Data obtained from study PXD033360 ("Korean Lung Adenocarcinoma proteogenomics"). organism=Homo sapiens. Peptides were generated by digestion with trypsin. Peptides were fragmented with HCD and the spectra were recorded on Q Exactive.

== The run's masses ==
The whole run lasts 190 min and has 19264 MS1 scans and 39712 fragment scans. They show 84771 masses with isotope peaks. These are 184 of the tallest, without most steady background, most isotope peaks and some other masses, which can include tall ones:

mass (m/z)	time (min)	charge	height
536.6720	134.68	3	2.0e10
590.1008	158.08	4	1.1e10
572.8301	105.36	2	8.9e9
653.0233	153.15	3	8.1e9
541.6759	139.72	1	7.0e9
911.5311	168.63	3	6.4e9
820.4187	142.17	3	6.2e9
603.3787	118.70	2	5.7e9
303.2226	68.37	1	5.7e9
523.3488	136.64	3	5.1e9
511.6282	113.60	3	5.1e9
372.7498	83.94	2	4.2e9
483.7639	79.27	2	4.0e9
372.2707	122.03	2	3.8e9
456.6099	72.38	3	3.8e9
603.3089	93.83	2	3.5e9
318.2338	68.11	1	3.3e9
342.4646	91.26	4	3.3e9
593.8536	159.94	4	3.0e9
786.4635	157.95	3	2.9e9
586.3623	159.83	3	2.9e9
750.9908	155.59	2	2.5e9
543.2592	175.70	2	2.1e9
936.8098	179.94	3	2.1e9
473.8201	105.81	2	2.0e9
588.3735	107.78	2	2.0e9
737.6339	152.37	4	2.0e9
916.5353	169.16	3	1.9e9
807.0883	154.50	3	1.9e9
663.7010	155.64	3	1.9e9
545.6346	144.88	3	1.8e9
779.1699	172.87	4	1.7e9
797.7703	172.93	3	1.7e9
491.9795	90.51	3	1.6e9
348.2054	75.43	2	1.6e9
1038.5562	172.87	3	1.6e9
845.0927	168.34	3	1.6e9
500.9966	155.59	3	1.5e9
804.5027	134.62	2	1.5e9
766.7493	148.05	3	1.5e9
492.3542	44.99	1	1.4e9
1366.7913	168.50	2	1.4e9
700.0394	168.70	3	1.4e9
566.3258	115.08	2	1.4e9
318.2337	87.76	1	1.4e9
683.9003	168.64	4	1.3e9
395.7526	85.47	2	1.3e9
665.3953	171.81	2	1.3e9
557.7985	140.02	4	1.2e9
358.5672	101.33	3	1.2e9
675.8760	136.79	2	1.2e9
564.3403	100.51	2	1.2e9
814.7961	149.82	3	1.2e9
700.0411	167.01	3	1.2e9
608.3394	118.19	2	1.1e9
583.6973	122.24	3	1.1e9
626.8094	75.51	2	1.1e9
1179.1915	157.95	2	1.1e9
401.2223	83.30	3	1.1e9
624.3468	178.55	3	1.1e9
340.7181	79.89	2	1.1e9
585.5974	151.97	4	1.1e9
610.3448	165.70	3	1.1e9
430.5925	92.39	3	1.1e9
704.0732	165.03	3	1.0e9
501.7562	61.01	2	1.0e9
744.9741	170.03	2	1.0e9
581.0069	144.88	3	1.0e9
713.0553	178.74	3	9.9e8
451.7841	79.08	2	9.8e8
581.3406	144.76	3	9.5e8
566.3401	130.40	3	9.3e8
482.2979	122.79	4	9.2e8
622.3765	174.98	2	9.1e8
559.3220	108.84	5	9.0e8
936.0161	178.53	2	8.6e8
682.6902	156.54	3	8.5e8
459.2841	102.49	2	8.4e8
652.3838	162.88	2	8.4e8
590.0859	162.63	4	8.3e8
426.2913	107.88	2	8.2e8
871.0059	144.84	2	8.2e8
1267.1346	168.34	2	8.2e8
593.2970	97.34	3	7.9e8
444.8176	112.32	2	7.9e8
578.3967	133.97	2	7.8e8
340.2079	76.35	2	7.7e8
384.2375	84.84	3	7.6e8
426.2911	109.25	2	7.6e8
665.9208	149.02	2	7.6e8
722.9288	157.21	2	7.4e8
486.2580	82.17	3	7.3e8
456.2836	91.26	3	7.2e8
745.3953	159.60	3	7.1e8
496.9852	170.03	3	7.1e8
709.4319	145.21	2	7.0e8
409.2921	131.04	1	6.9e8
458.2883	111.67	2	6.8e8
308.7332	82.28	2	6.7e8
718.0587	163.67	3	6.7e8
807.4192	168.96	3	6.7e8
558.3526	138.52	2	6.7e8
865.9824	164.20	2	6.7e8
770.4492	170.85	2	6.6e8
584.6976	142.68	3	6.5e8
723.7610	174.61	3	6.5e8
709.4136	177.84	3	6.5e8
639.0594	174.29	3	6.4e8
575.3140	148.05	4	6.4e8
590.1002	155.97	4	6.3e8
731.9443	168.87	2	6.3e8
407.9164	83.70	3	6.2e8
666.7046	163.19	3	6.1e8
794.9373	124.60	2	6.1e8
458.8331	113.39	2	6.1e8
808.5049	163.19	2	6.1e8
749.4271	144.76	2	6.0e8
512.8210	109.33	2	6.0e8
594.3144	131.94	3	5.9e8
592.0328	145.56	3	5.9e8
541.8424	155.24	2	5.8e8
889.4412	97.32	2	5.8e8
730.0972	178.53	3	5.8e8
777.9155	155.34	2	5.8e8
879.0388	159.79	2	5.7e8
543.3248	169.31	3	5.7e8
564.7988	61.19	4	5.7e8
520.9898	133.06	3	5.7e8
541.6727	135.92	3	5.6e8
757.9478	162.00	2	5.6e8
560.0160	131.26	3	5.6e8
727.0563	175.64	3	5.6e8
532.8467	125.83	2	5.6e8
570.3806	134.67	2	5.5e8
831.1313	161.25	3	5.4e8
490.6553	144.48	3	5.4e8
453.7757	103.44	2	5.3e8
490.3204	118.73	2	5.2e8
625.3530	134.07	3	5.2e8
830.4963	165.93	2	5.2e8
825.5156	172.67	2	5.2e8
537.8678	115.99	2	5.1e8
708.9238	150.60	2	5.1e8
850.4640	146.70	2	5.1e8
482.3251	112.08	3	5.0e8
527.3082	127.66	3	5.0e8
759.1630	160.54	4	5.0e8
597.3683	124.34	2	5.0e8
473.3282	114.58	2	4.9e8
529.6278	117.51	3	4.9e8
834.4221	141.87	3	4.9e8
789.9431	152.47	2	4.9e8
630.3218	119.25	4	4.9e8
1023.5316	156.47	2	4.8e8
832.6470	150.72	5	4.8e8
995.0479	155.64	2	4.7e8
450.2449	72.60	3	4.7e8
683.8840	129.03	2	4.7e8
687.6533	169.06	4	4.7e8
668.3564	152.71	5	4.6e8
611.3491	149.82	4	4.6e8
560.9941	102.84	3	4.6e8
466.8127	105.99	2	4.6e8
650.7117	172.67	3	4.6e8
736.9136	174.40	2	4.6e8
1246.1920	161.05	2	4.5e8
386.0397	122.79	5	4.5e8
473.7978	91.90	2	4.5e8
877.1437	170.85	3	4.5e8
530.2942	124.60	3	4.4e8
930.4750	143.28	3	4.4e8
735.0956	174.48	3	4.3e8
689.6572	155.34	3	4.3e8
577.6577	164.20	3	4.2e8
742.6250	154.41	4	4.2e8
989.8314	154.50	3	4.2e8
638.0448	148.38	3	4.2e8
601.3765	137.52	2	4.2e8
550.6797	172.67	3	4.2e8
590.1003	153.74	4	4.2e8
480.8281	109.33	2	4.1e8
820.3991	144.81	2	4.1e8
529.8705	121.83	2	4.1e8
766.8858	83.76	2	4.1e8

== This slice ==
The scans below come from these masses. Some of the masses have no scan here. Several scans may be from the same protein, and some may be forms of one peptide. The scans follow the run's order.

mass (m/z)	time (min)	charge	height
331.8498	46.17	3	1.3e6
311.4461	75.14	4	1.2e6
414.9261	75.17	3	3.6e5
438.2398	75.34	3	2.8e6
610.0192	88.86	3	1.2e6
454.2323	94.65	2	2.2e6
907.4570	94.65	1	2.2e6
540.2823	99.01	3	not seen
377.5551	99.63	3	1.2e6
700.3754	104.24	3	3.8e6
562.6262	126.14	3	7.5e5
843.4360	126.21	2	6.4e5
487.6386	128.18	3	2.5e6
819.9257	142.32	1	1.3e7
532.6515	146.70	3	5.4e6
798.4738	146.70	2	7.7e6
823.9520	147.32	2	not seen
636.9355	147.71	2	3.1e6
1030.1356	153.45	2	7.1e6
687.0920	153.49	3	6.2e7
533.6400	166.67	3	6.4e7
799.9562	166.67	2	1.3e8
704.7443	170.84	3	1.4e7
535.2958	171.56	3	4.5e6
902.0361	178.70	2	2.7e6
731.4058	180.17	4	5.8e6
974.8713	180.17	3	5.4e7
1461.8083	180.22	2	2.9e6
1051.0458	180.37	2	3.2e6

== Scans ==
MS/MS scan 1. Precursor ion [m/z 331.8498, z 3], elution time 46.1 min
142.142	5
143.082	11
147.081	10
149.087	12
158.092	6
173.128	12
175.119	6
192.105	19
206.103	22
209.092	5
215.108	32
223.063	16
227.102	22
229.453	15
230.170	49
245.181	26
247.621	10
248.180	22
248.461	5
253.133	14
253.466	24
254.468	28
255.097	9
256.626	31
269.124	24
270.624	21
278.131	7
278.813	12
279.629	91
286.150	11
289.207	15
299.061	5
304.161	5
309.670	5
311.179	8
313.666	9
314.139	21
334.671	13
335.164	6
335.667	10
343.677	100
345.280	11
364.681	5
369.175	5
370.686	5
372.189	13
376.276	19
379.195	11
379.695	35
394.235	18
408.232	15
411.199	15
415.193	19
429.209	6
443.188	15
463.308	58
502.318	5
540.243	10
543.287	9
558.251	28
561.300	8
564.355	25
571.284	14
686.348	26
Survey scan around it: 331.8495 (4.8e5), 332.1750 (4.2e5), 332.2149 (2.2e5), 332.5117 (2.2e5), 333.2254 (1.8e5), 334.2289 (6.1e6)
Peptide: no confident match

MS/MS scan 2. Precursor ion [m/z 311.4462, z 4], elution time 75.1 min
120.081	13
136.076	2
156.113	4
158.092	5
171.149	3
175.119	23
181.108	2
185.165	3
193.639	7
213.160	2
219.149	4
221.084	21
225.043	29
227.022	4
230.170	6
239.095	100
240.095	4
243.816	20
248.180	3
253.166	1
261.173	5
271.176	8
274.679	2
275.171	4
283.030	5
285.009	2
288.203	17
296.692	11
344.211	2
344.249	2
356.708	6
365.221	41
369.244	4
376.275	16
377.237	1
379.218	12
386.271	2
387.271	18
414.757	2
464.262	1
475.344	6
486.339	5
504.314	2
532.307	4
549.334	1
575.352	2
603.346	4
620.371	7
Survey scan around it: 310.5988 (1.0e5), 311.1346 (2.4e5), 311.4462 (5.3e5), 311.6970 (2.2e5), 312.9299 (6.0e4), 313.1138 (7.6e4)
Peptide: [TMT6plex]-RYAHVVLR (99%)
From: Small ribosomal subunit protein uS13 (RPS18, P62269)
Fragment annotation:
ion	m/z
immonium Y	136.076
y1-NH3	158.092
y1	175.119
b1 2+	193.639
cleaved tag	230.170
y2-NH3	271.176
b2 2+	275.171
y2	288.203
b4 2+	379.218
b1	386.271
y3	387.271
y4	486.339
b2-NH3	532.307
b2	549.334
b3-NH3	603.346
b3	620.371

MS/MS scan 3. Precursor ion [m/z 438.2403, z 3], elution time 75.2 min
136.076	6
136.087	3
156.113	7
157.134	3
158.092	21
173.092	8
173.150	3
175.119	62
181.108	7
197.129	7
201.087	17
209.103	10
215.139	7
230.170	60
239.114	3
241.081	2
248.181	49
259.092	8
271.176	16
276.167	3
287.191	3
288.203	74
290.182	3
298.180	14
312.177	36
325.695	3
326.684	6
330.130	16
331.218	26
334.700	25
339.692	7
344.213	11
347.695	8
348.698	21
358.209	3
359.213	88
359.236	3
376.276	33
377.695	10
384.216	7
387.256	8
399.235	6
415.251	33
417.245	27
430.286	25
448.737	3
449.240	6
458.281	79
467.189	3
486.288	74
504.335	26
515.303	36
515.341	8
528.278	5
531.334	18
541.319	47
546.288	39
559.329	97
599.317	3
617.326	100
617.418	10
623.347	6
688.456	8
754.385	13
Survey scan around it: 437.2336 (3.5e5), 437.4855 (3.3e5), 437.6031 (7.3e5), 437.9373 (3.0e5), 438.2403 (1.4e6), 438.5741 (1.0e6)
Peptide: [TMT6plex]-EVTHAEEIR (99%)
From: Oxysterol-binding protein-related protein 1 (OSBPL1A, Q9BXW6)
Fragment annotation:
ion	m/z
y1-NH3	158.092
internal-AE-CO	173.092
y1	175.119
internal-HA-CO	181.108
internal-AE	201.087
internal-HA	209.103
cleaved tag	230.170
internal-TH	239.114
internal-EE-H2O	241.081
internal-EE	259.092
y2-NH3	271.176
y2	288.203
internal-AEE	330.130
a1	331.218
b4-H2O 2+	339.692
b4 2+	348.698
b1	359.213
y6 2+	377.695
b5 2+	384.216
y3-H2O	399.235
y3	417.245
a2	430.286
b6 2+	448.737
b2	458.281
internal-HAEE	467.189
y4-H2O	528.278
a3	531.334
b3-H2O	541.319
y4	546.288
b3	559.329
y5-H2O	599.317
y5	617.326
y6	754.385
Likely also present: [TMT6plex]-NAAHAIQK[TMT6plex] (3+, m/z 437.60): y1 376.276, b2 415.251, b3 486.288, y2 504.335, y3 617.418, b4 623.347, y4 688.456

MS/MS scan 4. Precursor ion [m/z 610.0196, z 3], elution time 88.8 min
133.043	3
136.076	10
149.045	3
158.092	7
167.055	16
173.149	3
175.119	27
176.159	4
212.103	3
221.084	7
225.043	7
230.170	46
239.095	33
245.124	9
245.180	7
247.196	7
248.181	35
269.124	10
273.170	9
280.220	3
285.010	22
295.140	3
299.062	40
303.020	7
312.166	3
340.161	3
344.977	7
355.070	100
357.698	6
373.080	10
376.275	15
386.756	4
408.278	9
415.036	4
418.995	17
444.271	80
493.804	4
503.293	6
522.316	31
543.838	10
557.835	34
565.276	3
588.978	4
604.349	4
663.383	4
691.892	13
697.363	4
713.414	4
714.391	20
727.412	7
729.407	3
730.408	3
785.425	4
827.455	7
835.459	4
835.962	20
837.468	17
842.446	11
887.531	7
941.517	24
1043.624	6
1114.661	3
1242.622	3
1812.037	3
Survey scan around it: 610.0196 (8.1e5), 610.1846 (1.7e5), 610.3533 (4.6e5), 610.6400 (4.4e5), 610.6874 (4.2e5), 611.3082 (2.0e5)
Peptide: [TMT6plex]-K[TMT6plex]GQDVGAPNGALSR (99%)
From: Zinc fingers and homeoboxes protein 2 (ZHX2, Q9Y6X8)
Fragment annotation:
ion	m/z
y1-NH3	158.092
y1	175.119
cleaved tag	230.170
y2-NH3	245.124
internal-PNG	269.124
internal-GAPN	340.161
y7 2+	357.698
b3 2+	386.756
b4 2+	444.271
b5 2+	493.804
y5	503.293
b6 2+	522.316
b7 2+	557.835
parent-NH3 3+	604.349
b9 2+	663.383
b10 2+	691.892
y7-NH3	697.363
y7	714.391
b11 2+	727.412
y8	785.425
y9	842.446
b4	887.531
y10	941.517
b6	1043.624
b7	1114.661

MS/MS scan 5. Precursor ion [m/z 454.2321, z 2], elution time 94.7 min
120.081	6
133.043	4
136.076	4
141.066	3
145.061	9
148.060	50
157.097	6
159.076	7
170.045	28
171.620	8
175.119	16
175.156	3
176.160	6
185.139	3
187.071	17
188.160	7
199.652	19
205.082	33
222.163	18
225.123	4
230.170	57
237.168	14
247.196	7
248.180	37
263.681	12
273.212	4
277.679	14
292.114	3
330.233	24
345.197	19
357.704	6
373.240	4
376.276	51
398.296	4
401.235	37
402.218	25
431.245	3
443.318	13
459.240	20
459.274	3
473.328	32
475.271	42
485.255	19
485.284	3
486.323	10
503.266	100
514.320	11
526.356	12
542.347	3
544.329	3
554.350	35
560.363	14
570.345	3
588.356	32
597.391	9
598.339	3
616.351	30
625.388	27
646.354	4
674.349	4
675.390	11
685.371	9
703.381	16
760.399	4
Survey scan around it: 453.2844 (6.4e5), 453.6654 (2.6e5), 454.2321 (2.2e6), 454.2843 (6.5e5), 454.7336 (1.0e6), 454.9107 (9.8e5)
Peptide: [TMT6plex]-DGTLSGE (98%)
From: Cytochrome P450 3A5 (CYP3A5, P20815)
Fragment annotation:
ion	m/z
y1	148.060
y2-H2O	187.071
y2	205.082
cleaved tag	230.170
y3	292.114
b1	345.197
b2	402.218
a3	475.271
b3-H2O	485.255
b3	503.266
a4	588.356
b4-H2O	598.339
b4	616.351
a5	675.390
b5-H2O	685.371
b5	703.381
b6	760.399

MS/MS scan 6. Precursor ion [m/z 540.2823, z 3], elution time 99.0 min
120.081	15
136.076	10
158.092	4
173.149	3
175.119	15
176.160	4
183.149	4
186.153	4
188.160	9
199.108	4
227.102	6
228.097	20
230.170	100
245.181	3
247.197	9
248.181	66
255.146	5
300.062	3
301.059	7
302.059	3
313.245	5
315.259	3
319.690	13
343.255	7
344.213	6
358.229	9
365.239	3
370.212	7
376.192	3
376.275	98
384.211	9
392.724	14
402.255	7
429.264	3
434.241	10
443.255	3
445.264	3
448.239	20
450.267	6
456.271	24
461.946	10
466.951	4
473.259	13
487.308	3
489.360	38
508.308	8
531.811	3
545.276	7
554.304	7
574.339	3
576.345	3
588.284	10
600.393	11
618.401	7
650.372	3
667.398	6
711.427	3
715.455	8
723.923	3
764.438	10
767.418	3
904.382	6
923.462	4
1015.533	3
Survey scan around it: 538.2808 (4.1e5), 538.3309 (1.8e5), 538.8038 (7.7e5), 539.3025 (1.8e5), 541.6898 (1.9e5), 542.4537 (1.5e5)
Peptide: [TMT6plex]-NEN[Deamidated]SNDPELK[TMT6plex] (95%)
From: DnaJ homolog subfamily C member 10 (DNAJC10, Q8IXB1)
Fragment annotation:
ion	m/z
cleaved tag	230.170
y2 2+	245.181
b1	344.213
y4 2+	358.229
y1	376.275
a2	445.264
b2	473.259
y2	489.360
b3	588.284
y3-H2O	600.393
y3	618.401
y4	715.455
b6	904.382

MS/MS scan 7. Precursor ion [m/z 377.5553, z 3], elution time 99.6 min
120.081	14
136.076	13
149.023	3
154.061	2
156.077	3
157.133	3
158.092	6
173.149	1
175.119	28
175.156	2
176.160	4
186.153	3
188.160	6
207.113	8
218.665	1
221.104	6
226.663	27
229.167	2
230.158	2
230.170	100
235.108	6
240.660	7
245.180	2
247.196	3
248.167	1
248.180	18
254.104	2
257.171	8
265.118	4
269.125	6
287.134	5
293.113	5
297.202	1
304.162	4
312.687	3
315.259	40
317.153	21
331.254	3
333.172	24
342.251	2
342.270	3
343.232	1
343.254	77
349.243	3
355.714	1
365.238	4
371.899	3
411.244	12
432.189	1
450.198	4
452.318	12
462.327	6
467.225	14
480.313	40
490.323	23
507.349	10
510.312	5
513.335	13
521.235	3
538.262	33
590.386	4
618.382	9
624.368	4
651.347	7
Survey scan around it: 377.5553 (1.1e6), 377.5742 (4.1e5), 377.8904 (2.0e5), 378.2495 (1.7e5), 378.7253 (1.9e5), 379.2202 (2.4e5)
Peptide: [TMT6plex]-IHLAYER (99%)
From: E3 ubiquitin-protein ligase RNF128 (RNF128, Q8TEB7)
Fragment annotation:
ion	m/z
immonium Y	136.076
y1-NH3	158.092
y1	175.119
internal-AY-CO	207.113
cleaved tag	230.170
internal-AY	235.108
b2 2+	240.660
internal-YE-CO	265.118
y2-NH3	287.134
internal-YE	293.113
b3 2+	297.202
y2	304.162
a1	315.259
b1	343.254
y3-NH3	450.198
a2	452.318
y3	467.225
b2	480.313
y4-NH3	521.235
y4	538.262
y5	651.347

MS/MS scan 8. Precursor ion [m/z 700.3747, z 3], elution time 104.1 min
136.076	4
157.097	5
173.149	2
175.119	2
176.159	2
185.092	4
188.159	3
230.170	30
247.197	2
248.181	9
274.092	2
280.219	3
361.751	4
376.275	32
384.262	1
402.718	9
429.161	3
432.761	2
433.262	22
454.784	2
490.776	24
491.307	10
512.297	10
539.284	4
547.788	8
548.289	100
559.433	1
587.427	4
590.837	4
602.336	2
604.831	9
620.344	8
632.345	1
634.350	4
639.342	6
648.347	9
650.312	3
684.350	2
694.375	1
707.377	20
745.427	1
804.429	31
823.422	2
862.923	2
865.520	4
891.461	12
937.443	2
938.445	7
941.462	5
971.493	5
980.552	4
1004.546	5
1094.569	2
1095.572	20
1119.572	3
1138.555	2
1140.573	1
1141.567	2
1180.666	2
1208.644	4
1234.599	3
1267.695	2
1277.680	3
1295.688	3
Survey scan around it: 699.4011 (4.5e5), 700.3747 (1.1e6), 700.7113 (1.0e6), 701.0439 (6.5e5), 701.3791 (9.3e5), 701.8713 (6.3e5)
Peptide: [TMT6plex]-K[TMT6plex]YDDDISPSEDK[TMT6plex] (99%)
From: Kinesin light chain 1 (KLC1, Q07866)
Fragment annotation:
ion	m/z
immonium Y	136.076
internal-SP-CO	157.097
internal-SP	185.092
cleaved tag	230.170
y1	376.275
y5 2+	402.718
internal-PSED	429.161
b3 2+	433.262
b4 2+	490.776
y2	491.307
b5-H2O 2+	539.284
b5 2+	548.289
a1	559.433
b1	587.427
y3-H2O	602.336
b6 2+	604.831
y3	620.344
b7-H2O 2+	639.342
b7 2+	648.347
parent-H2O 3+	694.375
y4	707.377
y5	804.429
b3	865.520
y6	891.461
b4	980.552
y7	1004.546
b5	1095.572
y8	1119.572
y9	1234.599
a7	1267.695
b7-H2O	1277.680
b7	1295.688

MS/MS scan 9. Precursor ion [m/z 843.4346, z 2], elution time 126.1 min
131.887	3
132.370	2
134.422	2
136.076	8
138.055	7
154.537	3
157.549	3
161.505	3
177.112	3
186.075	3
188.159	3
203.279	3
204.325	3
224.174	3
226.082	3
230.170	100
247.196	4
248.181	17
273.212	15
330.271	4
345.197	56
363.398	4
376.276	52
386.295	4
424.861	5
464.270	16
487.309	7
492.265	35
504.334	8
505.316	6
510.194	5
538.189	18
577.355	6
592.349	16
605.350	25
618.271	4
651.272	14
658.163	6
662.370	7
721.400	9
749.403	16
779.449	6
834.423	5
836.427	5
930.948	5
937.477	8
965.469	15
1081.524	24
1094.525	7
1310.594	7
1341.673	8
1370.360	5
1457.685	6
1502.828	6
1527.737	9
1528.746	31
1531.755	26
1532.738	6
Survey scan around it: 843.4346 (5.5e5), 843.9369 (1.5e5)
Peptide: [TMT6plex]-DFLGSSEESEK[TMT6plex] (99%)
From: Lethal(2) giant larvae protein homolog 1 (LLGL1, Q15334)
Fragment annotation:
ion	m/z
cleaved tag	230.170
b1	345.197
y1	376.276
a2	464.270
y2-H2O	487.309
b2	492.265
y2	505.316
a3	577.355
y3	592.349
b3	605.350
b4	662.370
b5	749.403
parent-H2O 2+	834.423
b6	836.427
a7	937.477
b7	965.469
y8	1081.524
b8	1094.525
b10	1310.594
y10	1341.673

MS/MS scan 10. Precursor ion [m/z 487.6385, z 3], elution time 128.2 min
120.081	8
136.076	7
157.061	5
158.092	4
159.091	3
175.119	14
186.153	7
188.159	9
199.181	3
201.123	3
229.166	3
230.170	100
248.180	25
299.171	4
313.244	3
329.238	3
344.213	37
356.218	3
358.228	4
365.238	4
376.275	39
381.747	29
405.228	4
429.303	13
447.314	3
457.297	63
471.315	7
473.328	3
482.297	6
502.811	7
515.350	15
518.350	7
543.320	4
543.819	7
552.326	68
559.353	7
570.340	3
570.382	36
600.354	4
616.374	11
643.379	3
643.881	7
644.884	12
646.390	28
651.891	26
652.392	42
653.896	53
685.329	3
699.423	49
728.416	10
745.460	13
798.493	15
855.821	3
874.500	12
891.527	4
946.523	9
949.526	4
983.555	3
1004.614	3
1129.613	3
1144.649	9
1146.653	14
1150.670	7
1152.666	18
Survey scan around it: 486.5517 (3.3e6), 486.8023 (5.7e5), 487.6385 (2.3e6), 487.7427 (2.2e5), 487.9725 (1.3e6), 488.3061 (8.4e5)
Peptide: [TMT6plex]-NLIEVMRK[TMT6plex] (99%)
From: Sorting and assembly machinery component 50 homolog (SAMM50, Q9Y512)
Fragment annotation:
ion	m/z
cleaved tag	230.170
b1	344.213
internal-LIE	356.218
y1	376.275
y4 2+	381.747
a2	429.303
b2	457.297
y6 2+	502.811
y2-NH3	515.350
b7 2+	543.320
y7 2+	559.353
b3	570.382
y3-NH3	646.390
b4	699.423
y4-NH3	745.460
b5	798.493
y5-NH3	874.500
y5	891.527
y6	1004.614

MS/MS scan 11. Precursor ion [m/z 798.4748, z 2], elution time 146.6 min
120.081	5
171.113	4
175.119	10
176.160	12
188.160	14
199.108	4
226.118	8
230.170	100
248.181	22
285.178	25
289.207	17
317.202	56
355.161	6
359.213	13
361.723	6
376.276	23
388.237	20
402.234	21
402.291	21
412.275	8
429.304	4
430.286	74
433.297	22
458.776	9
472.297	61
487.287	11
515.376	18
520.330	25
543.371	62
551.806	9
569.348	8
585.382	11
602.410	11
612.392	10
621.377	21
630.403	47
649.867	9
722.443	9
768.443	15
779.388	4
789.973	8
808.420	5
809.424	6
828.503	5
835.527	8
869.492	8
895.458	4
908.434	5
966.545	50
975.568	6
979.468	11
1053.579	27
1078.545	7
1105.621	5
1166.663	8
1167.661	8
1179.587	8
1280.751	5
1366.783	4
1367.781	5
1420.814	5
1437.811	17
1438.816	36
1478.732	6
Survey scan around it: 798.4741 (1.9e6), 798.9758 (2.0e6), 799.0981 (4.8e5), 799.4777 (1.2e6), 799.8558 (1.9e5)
Peptide: [TMT6plex]-SLLSPTFTSGK[TMT6plex] (99%)
From: Cytochrome P450 3A5 (CYP3A5, P20815) (or a close relative)
Fragment annotation:
ion	m/z
immonium F	120.081
internal-PT-CO	171.113
internal-PT	199.108
cleaved tag	230.170
a1	289.207
b1	317.202
y1	376.276
a2	402.291
b2-H2O	412.275
b2	430.286
y2	433.297
a3	515.376
y3	520.330
b3	543.371
a4	602.410
b4-H2O	612.392
y4	621.377
b4	630.403
y5	768.443
b6	828.503
y6	869.492
y7	966.545
b7	975.568
y8	1053.579
y9	1166.663
y9 M+1	1167.661

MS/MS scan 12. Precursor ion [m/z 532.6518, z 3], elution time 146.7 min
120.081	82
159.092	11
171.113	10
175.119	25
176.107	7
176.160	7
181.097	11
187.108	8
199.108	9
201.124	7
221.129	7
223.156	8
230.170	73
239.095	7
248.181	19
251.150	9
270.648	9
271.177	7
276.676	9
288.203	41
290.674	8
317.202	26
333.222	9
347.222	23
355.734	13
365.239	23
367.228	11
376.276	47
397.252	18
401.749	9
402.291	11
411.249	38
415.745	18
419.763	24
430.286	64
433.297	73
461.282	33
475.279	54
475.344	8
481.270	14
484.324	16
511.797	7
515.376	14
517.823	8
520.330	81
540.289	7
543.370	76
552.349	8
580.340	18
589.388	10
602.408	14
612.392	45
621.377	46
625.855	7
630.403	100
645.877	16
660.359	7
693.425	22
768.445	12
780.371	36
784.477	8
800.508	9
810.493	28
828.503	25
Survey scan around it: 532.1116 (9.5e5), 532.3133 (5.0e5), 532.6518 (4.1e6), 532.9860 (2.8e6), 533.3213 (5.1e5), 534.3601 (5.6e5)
Same neutral mass as scan 11, at another charge and at about the same time. Recurring here: scan 11's b3, b4, b6, y1, y2, y3, y4 and y5.
Peptide: [TMT6plex]-SLLSPTFTSGK[TMT6plex] (99%)
From: Cytochrome P450 3A5 (CYP3A5, P20815) (or a close relative)
Fragment annotation:
ion	m/z
immonium F	120.081
internal-PT-CO	171.113
internal-PT-H2O	181.097
internal-PT	199.108
internal-LS	201.124
cleaved tag	230.170
b1	317.202
y1	376.276
a2	402.291
b2	430.286
y2	433.297
a3	515.376
y3	520.330
b3	543.370
a4	602.408
b4-H2O	612.392
y4	621.377
b4	630.403
y5	768.445
a6	800.508
b6-H2O	810.493
b6	828.503

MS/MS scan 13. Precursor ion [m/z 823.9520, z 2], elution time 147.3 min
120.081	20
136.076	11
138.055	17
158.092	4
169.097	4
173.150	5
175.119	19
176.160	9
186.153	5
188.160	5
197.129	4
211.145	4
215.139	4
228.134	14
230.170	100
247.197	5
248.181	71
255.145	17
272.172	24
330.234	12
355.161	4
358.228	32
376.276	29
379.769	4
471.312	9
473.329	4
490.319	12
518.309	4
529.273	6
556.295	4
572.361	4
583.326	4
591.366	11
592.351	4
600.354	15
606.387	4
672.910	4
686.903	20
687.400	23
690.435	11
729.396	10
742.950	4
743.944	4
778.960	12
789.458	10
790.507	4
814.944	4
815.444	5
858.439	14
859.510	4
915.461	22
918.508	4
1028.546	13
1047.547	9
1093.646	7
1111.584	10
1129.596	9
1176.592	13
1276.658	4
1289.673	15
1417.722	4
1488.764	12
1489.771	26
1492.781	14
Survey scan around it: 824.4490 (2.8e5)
Peptide: [TMT6plex]-QLEEEGITFVPR (99%)
From: SEC14-like protein 1 (SEC14L1, Q92503)
Fragment annotation:
ion	m/z
immonium F	120.081
y1-NH3	158.092
y1	175.119
cleaved tag	230.170
y2-NH3	255.145
y2	272.172
a1	330.234
b1	358.228
b2	471.312
y4	518.309
a3	572.361
b3-NH3	583.326
b3	600.354
b4	729.396
y7	789.458
parent-H2O 2+	814.944
parent-NH3 2+	815.444
b5	858.439
b6	915.461
y8	918.508
b7	1028.546
y9	1047.547
b8-H2O	1111.584
b8	1129.596
y10	1176.592
b9	1276.658
y11	1289.673

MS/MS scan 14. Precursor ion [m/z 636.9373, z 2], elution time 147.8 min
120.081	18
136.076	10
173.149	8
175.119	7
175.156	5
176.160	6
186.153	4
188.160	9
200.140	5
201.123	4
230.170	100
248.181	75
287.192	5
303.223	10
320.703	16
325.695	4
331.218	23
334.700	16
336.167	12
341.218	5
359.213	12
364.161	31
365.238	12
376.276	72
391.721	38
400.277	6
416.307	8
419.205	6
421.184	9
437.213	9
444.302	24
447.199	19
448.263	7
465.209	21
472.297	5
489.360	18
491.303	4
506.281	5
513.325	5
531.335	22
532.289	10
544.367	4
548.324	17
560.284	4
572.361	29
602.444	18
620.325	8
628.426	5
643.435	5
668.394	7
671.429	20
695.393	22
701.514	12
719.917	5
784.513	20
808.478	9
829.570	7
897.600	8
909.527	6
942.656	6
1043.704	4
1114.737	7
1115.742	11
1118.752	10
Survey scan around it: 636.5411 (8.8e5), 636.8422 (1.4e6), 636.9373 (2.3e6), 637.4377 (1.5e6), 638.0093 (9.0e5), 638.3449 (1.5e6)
Peptide: [TMT6plex]-TLQVLIK[TMT6plex] (50%); alternatively [TMT6plex]-TIQVILK[TMT6plex] (50%)
From: Nucleoporin p54 (NUP54, Q7Z3B4) (or a close relative)
Fragment annotation, assuming the first:
ion	m/z
cleaved tag	230.170
a1	303.223
b1	331.218
internal-LQV	341.218
y1	376.276
a2	416.307
b2	444.302
y2	489.360
a3	544.367
b3	572.361
y3	602.444
parent-NH3 2+	628.426
a4	643.435
b4	671.429
y4	701.514
b5	784.513
y5	829.570
b6	897.600
y6	942.656

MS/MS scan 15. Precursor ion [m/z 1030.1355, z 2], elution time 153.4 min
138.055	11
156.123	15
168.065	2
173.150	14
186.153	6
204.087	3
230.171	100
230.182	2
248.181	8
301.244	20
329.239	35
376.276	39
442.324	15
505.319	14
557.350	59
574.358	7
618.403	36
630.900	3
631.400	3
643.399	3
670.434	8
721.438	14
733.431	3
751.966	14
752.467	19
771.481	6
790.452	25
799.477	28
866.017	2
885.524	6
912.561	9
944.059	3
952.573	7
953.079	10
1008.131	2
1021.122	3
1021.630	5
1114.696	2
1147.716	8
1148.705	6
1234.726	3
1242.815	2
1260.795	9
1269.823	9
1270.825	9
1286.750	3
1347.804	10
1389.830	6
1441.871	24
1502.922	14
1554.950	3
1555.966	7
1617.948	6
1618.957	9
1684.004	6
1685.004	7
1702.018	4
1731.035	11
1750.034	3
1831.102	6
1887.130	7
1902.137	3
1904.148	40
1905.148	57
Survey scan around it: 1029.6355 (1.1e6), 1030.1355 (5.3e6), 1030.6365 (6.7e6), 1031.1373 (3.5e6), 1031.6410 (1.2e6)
Peptide: [TMT6plex]-VLDLELK[TMT6plex]GDIEK[TMT6plex] (99%)
From: Annexin A1 (ANXA1, P04083)
Fragment annotation:
ion	m/z
cleaved tag	230.171
a1	301.244
b1	329.239
y1	376.276
b2	442.324
y2	505.319
b3	557.350
y6 2+	574.358
y3	618.403
y7 2+	630.900
y7 2+ M+1	631.400
internal-LK[TMT6plex]GD	643.399
b4	670.434
b9 2+	721.438
y4	733.431
y9 2+	751.966
y9 2+ M+1	752.467
a5	771.481
y5	790.452
b5	799.477
y11 2+	866.017
b6	912.561
parent-H2O 2+	1021.122
parent-NH3 2+	1021.630
y6	1147.716
y7	1260.795
b7	1269.823
b7 M+1	1270.825
y8	1389.830
b9	1441.871
y9	1502.922
b10	1554.950
y10	1617.948
y10 M+1	1618.957
b11	1684.004
b11 M+1	1685.004
y11	1731.035

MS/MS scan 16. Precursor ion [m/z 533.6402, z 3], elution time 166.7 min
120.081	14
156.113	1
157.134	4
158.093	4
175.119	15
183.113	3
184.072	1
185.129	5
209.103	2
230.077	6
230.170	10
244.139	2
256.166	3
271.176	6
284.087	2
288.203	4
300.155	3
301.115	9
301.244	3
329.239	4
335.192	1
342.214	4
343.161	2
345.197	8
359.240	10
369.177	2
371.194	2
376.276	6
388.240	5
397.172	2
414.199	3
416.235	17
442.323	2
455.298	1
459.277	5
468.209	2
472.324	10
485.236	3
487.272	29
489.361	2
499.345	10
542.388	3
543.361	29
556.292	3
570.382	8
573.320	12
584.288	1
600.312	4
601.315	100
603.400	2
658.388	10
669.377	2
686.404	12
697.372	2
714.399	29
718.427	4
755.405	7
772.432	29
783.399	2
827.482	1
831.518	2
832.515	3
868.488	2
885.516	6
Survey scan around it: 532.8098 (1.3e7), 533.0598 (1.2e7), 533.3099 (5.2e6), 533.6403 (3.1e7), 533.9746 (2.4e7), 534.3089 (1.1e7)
Peptide: [TMT6plex]-DAANLLNDALAIR (99%)
From: Kinesin light chain 1 (KLC1, Q07866)
Fragment annotation:
ion	m/z
internal-AL-CO	157.134
y1-NH3	158.093
y1	175.119
internal-AL	185.129
internal-ND	230.077
cleaved tag	230.170
internal-ALA	256.166
y2-NH3	271.176
y2	288.203
internal-DAL	300.155
internal-NDA	301.115
y3-NH3	342.214
internal-LND	343.161
b1	345.197
y3	359.240
internal-DALA	371.194
a2	388.240
internal-LNDA	414.199
b2	416.235
y4-NH3	455.298
a3	459.277
y4	472.324
b3	487.272
y5	543.361
a4	573.320
b4-NH3	584.288
b4	601.315
y6	658.388
a5	686.404
b5-NH3	697.372
b5	714.399
y7-NH3	755.405
y7	772.432
b6	827.482
y8-NH3	868.488
y8	885.516

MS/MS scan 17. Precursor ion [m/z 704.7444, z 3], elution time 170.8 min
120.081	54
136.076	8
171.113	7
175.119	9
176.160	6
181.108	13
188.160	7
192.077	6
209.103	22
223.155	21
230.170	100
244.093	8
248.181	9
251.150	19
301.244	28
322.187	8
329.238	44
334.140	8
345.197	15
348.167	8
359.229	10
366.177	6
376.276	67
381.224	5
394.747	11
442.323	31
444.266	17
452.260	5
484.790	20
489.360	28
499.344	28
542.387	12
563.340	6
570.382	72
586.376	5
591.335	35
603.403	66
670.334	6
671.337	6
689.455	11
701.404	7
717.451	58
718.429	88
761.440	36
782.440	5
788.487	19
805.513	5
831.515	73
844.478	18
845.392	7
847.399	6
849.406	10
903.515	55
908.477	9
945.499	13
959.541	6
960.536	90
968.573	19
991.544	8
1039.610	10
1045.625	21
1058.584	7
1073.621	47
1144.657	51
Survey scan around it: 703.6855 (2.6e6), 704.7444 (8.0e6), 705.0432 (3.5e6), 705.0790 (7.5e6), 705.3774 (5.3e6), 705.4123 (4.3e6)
Peptide: [TMT6plex]-K[TMT6plex]AM[Dioxidation]FANQLDARK[TMT6plex] (85%)
From: Fanconi anemia group I protein (FANCI, Q9NVI1)
Fragment annotation:
ion	m/z
immonium F	120.081
cleaved tag	230.170
y1	376.276
b4 2+	484.790
y3-NH3	586.376
y3	603.403
y4-NH3	701.404
y4	718.429
y5	831.515
b4	968.573
b5	1039.610
y7	1073.621
y8	1144.657

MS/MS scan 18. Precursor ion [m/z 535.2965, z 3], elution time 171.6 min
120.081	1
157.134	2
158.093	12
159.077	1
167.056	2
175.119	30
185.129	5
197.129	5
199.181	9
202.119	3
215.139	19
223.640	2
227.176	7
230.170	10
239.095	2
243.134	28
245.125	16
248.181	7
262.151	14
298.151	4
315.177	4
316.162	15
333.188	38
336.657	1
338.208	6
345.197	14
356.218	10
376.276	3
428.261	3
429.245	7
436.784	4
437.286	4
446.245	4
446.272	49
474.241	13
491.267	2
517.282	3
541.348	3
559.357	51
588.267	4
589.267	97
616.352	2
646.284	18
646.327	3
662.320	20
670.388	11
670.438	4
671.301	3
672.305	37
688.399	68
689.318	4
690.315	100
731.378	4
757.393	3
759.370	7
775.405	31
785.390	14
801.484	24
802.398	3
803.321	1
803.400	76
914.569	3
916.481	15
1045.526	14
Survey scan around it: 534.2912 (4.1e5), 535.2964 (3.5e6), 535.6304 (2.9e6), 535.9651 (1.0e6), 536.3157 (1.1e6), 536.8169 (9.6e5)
Peptide: [TMT6plex]-DEDTLIEILASR (99%)
From: Annexin A1 (ANXA1, P04083)
Fragment annotation:
ion	m/z
internal-LA-CO	157.134
y1-NH3	158.093
internal-AS	159.077
y1	175.119
internal-LA	185.129
internal-TL-H2O	197.129
internal-LI-CO	199.181
internal-TL	215.139
y4 2+	223.640
internal-LI	227.176
cleaved tag	230.170
internal-IE	243.134
y2-NH3	245.125
y2	262.151
y3-H2O	315.177
y3-NH3	316.162
y3	333.188
internal-LIE-H2O	338.208
b1	345.197
internal-LIE	356.218
y4-H2O	428.261
y4-NH3	429.245
a2	446.245
y4	446.272
b2	474.241
y5-H2O	541.348
y5	559.357
b3	589.267
a4	662.320
y6-H2O	670.388
b4-H2O	672.305
y6	688.399
b4	690.315
a5	775.405
b5-H2O	785.390
y7	801.484
b5	803.400
y8	914.569
b6	916.481
b7	1045.526

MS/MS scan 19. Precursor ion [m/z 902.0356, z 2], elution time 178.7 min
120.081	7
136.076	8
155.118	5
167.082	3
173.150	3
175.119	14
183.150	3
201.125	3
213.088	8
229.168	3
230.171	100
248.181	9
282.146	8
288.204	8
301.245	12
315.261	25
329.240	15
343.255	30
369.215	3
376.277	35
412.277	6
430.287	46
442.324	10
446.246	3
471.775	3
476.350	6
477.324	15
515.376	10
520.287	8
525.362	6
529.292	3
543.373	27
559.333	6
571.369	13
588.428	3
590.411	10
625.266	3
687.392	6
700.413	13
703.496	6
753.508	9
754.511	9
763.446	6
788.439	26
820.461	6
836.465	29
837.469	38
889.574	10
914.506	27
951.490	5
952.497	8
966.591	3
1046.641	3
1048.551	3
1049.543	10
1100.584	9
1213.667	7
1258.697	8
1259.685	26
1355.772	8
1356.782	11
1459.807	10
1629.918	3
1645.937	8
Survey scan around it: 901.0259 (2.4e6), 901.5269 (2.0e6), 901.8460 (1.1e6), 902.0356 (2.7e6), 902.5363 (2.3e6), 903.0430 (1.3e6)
Peptide: [TMT6plex]-VLEEVDWLITK[TMT6plex] (99%)
From: Fanconi anemia group I protein (FANCI, Q9NVI1)
Fragment annotation:
ion	m/z
cleaved tag	230.171
a1	301.245
b1	329.240
y1	376.277
b2	442.324
y2	477.324
a3	543.373
b3	571.369
y3	590.411
b4	700.413
y4	703.496
y5	889.574
b6	914.506
b7	1100.584
b8	1213.667

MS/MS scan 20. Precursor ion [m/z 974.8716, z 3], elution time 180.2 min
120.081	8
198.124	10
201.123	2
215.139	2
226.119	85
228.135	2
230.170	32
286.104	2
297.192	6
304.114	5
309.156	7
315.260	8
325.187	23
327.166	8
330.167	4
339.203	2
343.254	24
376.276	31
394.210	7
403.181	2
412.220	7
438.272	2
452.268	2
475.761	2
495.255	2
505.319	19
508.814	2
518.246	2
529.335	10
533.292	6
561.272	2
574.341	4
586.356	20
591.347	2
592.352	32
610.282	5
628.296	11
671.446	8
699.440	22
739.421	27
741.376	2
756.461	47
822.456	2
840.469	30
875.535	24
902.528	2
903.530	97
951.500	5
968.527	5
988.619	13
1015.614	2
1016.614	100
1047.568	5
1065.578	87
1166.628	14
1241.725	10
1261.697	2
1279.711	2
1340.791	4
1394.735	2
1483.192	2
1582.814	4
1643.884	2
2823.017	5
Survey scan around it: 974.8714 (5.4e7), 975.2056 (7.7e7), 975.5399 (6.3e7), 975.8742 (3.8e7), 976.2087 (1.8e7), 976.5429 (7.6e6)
Peptide: [TMT6plex]-IWGLGFLPQVSTDLTPQTFSEK[TMT6plex] (99%)
From: DnaJ homolog subfamily C member 10 (DNAJC10, Q8IXB1)
Fragment annotation:
ion	m/z
immonium F	120.081
internal-PQ-CO	198.124
internal-LT	215.139
internal-PQ	226.119
internal-QV	228.135
cleaved tag	230.170
internal-STD-H2O	286.104
internal-STD	304.114
internal-TPQ-H2O	309.156
a1	315.260
internal-PQV	325.187
internal-TPQ	327.166
internal-TDL	330.167
internal-LPQ	339.203
b1	343.254
y1	376.276
internal-VSTD	403.181
y5-NH3 2+	412.220
internal-LPQV	438.272
y6-H2O 2+	475.761
y2	505.319
b2	529.335
y7 2+	533.292
y3-H2O	574.341
b3	586.356
y3	592.352
internal-PQVSTD	628.296
a4	671.446
b4	699.440
y4	739.421
b5	756.461
y5-H2O	822.456
y5	840.469
a6	875.535
b6	903.530
y6-NH3	951.500
y6	968.527
a7	988.619
b7	1016.614
y7-H2O	1047.568
y7	1065.578
y8	1166.628
b9	1241.725
y9-H2O	1261.697
y9	1279.711
b10	1340.791
y10	1394.735
y12	1582.814

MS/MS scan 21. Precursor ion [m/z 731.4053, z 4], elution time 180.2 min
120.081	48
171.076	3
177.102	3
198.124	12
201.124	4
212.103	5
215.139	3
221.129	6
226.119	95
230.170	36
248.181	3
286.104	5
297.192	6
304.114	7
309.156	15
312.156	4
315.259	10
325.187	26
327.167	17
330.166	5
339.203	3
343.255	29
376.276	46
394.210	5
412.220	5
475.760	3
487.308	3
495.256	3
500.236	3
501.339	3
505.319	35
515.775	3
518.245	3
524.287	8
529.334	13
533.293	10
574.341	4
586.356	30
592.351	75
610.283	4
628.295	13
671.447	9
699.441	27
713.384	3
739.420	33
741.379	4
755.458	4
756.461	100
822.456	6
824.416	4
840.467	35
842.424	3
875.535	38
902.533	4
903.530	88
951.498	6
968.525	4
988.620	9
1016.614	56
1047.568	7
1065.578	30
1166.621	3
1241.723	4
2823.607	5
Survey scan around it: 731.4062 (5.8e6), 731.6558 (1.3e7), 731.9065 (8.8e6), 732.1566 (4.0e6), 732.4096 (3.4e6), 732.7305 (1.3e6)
The same neutral mass as scan 20, at another charge and at about the same time. The peaks in common include scan 20's y2, y3, y4, y5, y6, y7, y7 2+ and y8.
Peptide: [TMT6plex]-IWGLGFLPQVSTDLTPQTFSEK[TMT6plex] (99%)
From: DnaJ homolog subfamily C member 10 (DNAJC10, Q8IXB1)
Fragment annotation:
ion	m/z
immonium F	120.081
internal-PQ-CO	198.124
internal-LT	215.139
internal-PQ	226.119
cleaved tag	230.170
internal-STD-H2O	286.104
internal-STD	304.114
internal-TPQ-H2O	309.156
internal-TDL-H2O	312.156
a1	315.259
internal-PQV	325.187
internal-TPQ	327.167
internal-TDL	330.166
internal-LPQ	339.203
b1	343.255
y1	376.276
y5-NH3 2+	412.220
y6-H2O 2+	475.760
y2-H2O	487.308
a2	501.339
y2	505.319
y7-H2O 2+	524.287
b2	529.334
y7 2+	533.293
y3-H2O	574.341
b3	586.356
y3	592.351
internal-PQVSTD	628.295
a4	671.447
b4	699.441
y4	739.420
b5	756.461
y5-H2O	822.456
y5	840.467
a6	875.535
b6	903.530
y6-NH3	951.498
y6	968.525
a7	988.620
b7	1016.614
y7-H2O	1047.568
y7	1065.578
y8	1166.621
b9	1241.723

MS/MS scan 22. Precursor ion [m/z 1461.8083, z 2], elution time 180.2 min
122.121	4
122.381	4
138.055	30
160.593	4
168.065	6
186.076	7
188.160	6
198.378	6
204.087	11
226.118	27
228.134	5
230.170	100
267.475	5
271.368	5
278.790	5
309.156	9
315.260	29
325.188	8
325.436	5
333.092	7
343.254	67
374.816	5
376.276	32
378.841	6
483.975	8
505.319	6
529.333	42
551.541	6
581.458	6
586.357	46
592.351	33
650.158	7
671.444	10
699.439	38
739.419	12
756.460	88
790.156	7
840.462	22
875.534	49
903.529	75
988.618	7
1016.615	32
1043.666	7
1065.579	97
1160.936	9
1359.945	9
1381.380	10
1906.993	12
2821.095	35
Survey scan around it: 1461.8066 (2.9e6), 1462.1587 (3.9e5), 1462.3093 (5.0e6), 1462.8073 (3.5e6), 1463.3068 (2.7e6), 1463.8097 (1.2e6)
Same neutral mass as scan 20, in a different charge state and at about the same time. Recurring here: that scan's b6, b7, y1, y2, y3, y4, y5 and y7.
Peptide: [TMT6plex]-IWGLGFLPQVSTDLTPQTFSEK[TMT6plex] (99%)
From: DnaJ homolog subfamily C member 10 (DNAJC10, Q8IXB1)
Fragment annotation:
ion	m/z
internal-PQ	226.118
internal-QV	228.134
cleaved tag	230.170
a1	315.260
internal-PQV	325.188
b1	343.254
y1	376.276
y2	505.319
b2	529.333
b3	586.357
y3	592.351
a4	671.444
b4	699.439
y4	739.419
b5	756.460
y5	840.462
a6	875.534
b6	903.529
a7	988.618
b7	1016.615
y7	1065.579
y15	1906.993

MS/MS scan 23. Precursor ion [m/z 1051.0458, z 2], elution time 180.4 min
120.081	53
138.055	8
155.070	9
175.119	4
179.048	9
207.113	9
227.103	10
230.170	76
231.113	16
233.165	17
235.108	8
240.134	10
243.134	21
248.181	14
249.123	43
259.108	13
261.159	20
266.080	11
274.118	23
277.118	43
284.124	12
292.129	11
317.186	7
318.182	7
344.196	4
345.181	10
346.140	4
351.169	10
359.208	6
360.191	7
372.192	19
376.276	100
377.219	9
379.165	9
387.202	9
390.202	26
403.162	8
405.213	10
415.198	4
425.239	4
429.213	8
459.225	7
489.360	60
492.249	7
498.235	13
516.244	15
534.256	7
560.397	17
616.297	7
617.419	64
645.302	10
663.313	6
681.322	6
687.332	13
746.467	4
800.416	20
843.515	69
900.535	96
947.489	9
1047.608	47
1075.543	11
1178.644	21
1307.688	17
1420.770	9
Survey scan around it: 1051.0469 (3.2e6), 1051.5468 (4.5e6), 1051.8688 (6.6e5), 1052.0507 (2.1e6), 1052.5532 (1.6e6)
Peptide: EFIGSFLEMFGPEGALK[TMT6plex] (99%)
From: Choline-phosphate cytidylyltransferase A (PCYT1A, P49585)
Fragment annotation:
ion	m/z
immonium F	120.081
internal-SF-CO	207.113
internal-PE	227.103
cleaved tag	230.170
internal-FI-CO	233.165
internal-SF	235.108
internal-LE	243.134
a2	249.123
b2-H2O	259.108
internal-FI	261.159
internal-GSF-H2O	274.118
b2	277.118
internal-GPE	284.124
internal-GSF	292.129
internal-FIG	318.182
b3-H2O	372.192
y1	376.276
b3	390.202
internal-FIGS	405.213
b4-H2O	429.213
y2	489.360
b5-H2O	516.244
b5	534.256
y3	560.397
y4	617.419
b6-H2O	663.313
b6	681.322
y5	746.467
y6	843.515
y7	900.535
y8	1047.608
y9	1178.644
y10	1307.688
y11	1420.770

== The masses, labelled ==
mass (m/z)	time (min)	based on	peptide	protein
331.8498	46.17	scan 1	not assigned	-
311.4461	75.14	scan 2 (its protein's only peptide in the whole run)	[TMT6plex]-RYAHVVLR	RPS18 (rests on one peptide)
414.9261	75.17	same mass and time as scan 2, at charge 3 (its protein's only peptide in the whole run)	[TMT6plex]-RYAHVVLR	RPS18 (rests on one peptide)
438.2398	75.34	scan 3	[TMT6plex]-EVTHAEEIR	OSBPL1A
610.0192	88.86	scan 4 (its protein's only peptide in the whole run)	[TMT6plex]-K[TMT6plex]GQDVGAPNGALSR	ZHX2 (rests on one peptide)
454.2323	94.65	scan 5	[TMT6plex]-DGTLSGE	CYP3A5
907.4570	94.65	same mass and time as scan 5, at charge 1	[TMT6plex]-DGTLSGE	CYP3A5
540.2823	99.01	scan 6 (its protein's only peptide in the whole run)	[TMT6plex]-NEN[Deamidated]SNDPELK[TMT6plex]	DNAJC10 (rests on one peptide)
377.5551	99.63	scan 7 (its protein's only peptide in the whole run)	[TMT6plex]-IHLAYER	RNF128 (rests on one peptide)
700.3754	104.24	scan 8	[TMT6plex]-K[TMT6plex]YDDDISPSEDK[TMT6plex]	KLC1
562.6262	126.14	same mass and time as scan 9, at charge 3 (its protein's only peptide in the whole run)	[TMT6plex]-DFLGSSEESEK[TMT6plex]	LLGL1 (rests on one peptide)
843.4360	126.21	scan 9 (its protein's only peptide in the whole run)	[TMT6plex]-DFLGSSEESEK[TMT6plex]	LLGL1 (rests on one peptide)
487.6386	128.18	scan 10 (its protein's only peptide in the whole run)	[TMT6plex]-NLIEVMRK[TMT6plex]	SAMM50 (rests on one peptide)
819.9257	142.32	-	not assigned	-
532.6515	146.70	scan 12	[TMT6plex]-SLLSPTFTSGK[TMT6plex]	CYP3A5 (or a close relative)
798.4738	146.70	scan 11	[TMT6plex]-SLLSPTFTSGK[TMT6plex]	CYP3A5 (or a close relative)
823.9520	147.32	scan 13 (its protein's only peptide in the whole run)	[TMT6plex]-QLEEEGITFVPR	SEC14L1 (rests on one peptide)
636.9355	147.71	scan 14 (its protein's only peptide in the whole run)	[TMT6plex]-TLQVLIK[TMT6plex] (I or L uncertain)	NUP54 (or a close relative) (rests on one peptide)
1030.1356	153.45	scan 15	[TMT6plex]-VLDLELK[TMT6plex]GDIEK[TMT6plex]	ANXA1
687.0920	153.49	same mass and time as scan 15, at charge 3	[TMT6plex]-VLDLELK[TMT6plex]GDIEK[TMT6plex]	ANXA1
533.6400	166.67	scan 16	[TMT6plex]-DAANLLNDALAIR	KLC1
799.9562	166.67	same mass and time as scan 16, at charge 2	[TMT6plex]-DAANLLNDALAIR	KLC1
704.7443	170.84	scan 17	[TMT6plex]-K[TMT6plex]AM[Dioxidation]FANQLDARK[TMT6plex]	FANCI
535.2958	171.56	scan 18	[TMT6plex]-DEDTLIEILASR	ANXA1
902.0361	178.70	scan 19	[TMT6plex]-VLEEVDWLITK[TMT6plex]	FANCI
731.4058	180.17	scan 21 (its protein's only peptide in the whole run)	[TMT6plex]-IWGLGFLPQVSTDLTPQTFSEK[TMT6plex]	DNAJC10 (rests on one peptide)
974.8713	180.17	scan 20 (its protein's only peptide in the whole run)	[TMT6plex]-IWGLGFLPQVSTDLTPQTFSEK[TMT6plex]	DNAJC10 (rests on one peptide)
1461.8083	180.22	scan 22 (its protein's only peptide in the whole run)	[TMT6plex]-IWGLGFLPQVSTDLTPQTFSEK[TMT6plex]	DNAJC10 (rests on one peptide)
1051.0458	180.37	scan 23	EFIGSFLEMFGPEGALK[TMT6plex]	PCYT1A

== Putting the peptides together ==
- Scans 5, 11 and 12: 2 peptides of Cytochrome P450 3A5 (CYP3A5, P20815). These scans cover residues 131-141 and 496-502 of its 502 residues. 1 of the peptides could also come from a close relative.
- Scans 6, 20, 21 and 22: 2 peptides of DnaJ homolog subfamily C member 10 (DNAJC10, Q8IXB1). These scans cover residues 376-385 and 662-683 of its 793 residues.
- Scans 8 and 16: 2 peptides of Kinesin light chain 1 (KLC1, Q07866). These scans cover residues 156-167 and 273-285 of its 573 residues.
- Scans 15 and 18: 2 peptides of Annexin A1 (ANXA1, P04083). These scans cover residues 133-144 and 251-262 of its 346 residues.
- Scans 17 and 19: 2 peptides of Fanconi anemia group I protein (FANCI, Q9NVI1). These scans cover residues 523-534 and 1095-1105 of its 1328 residues.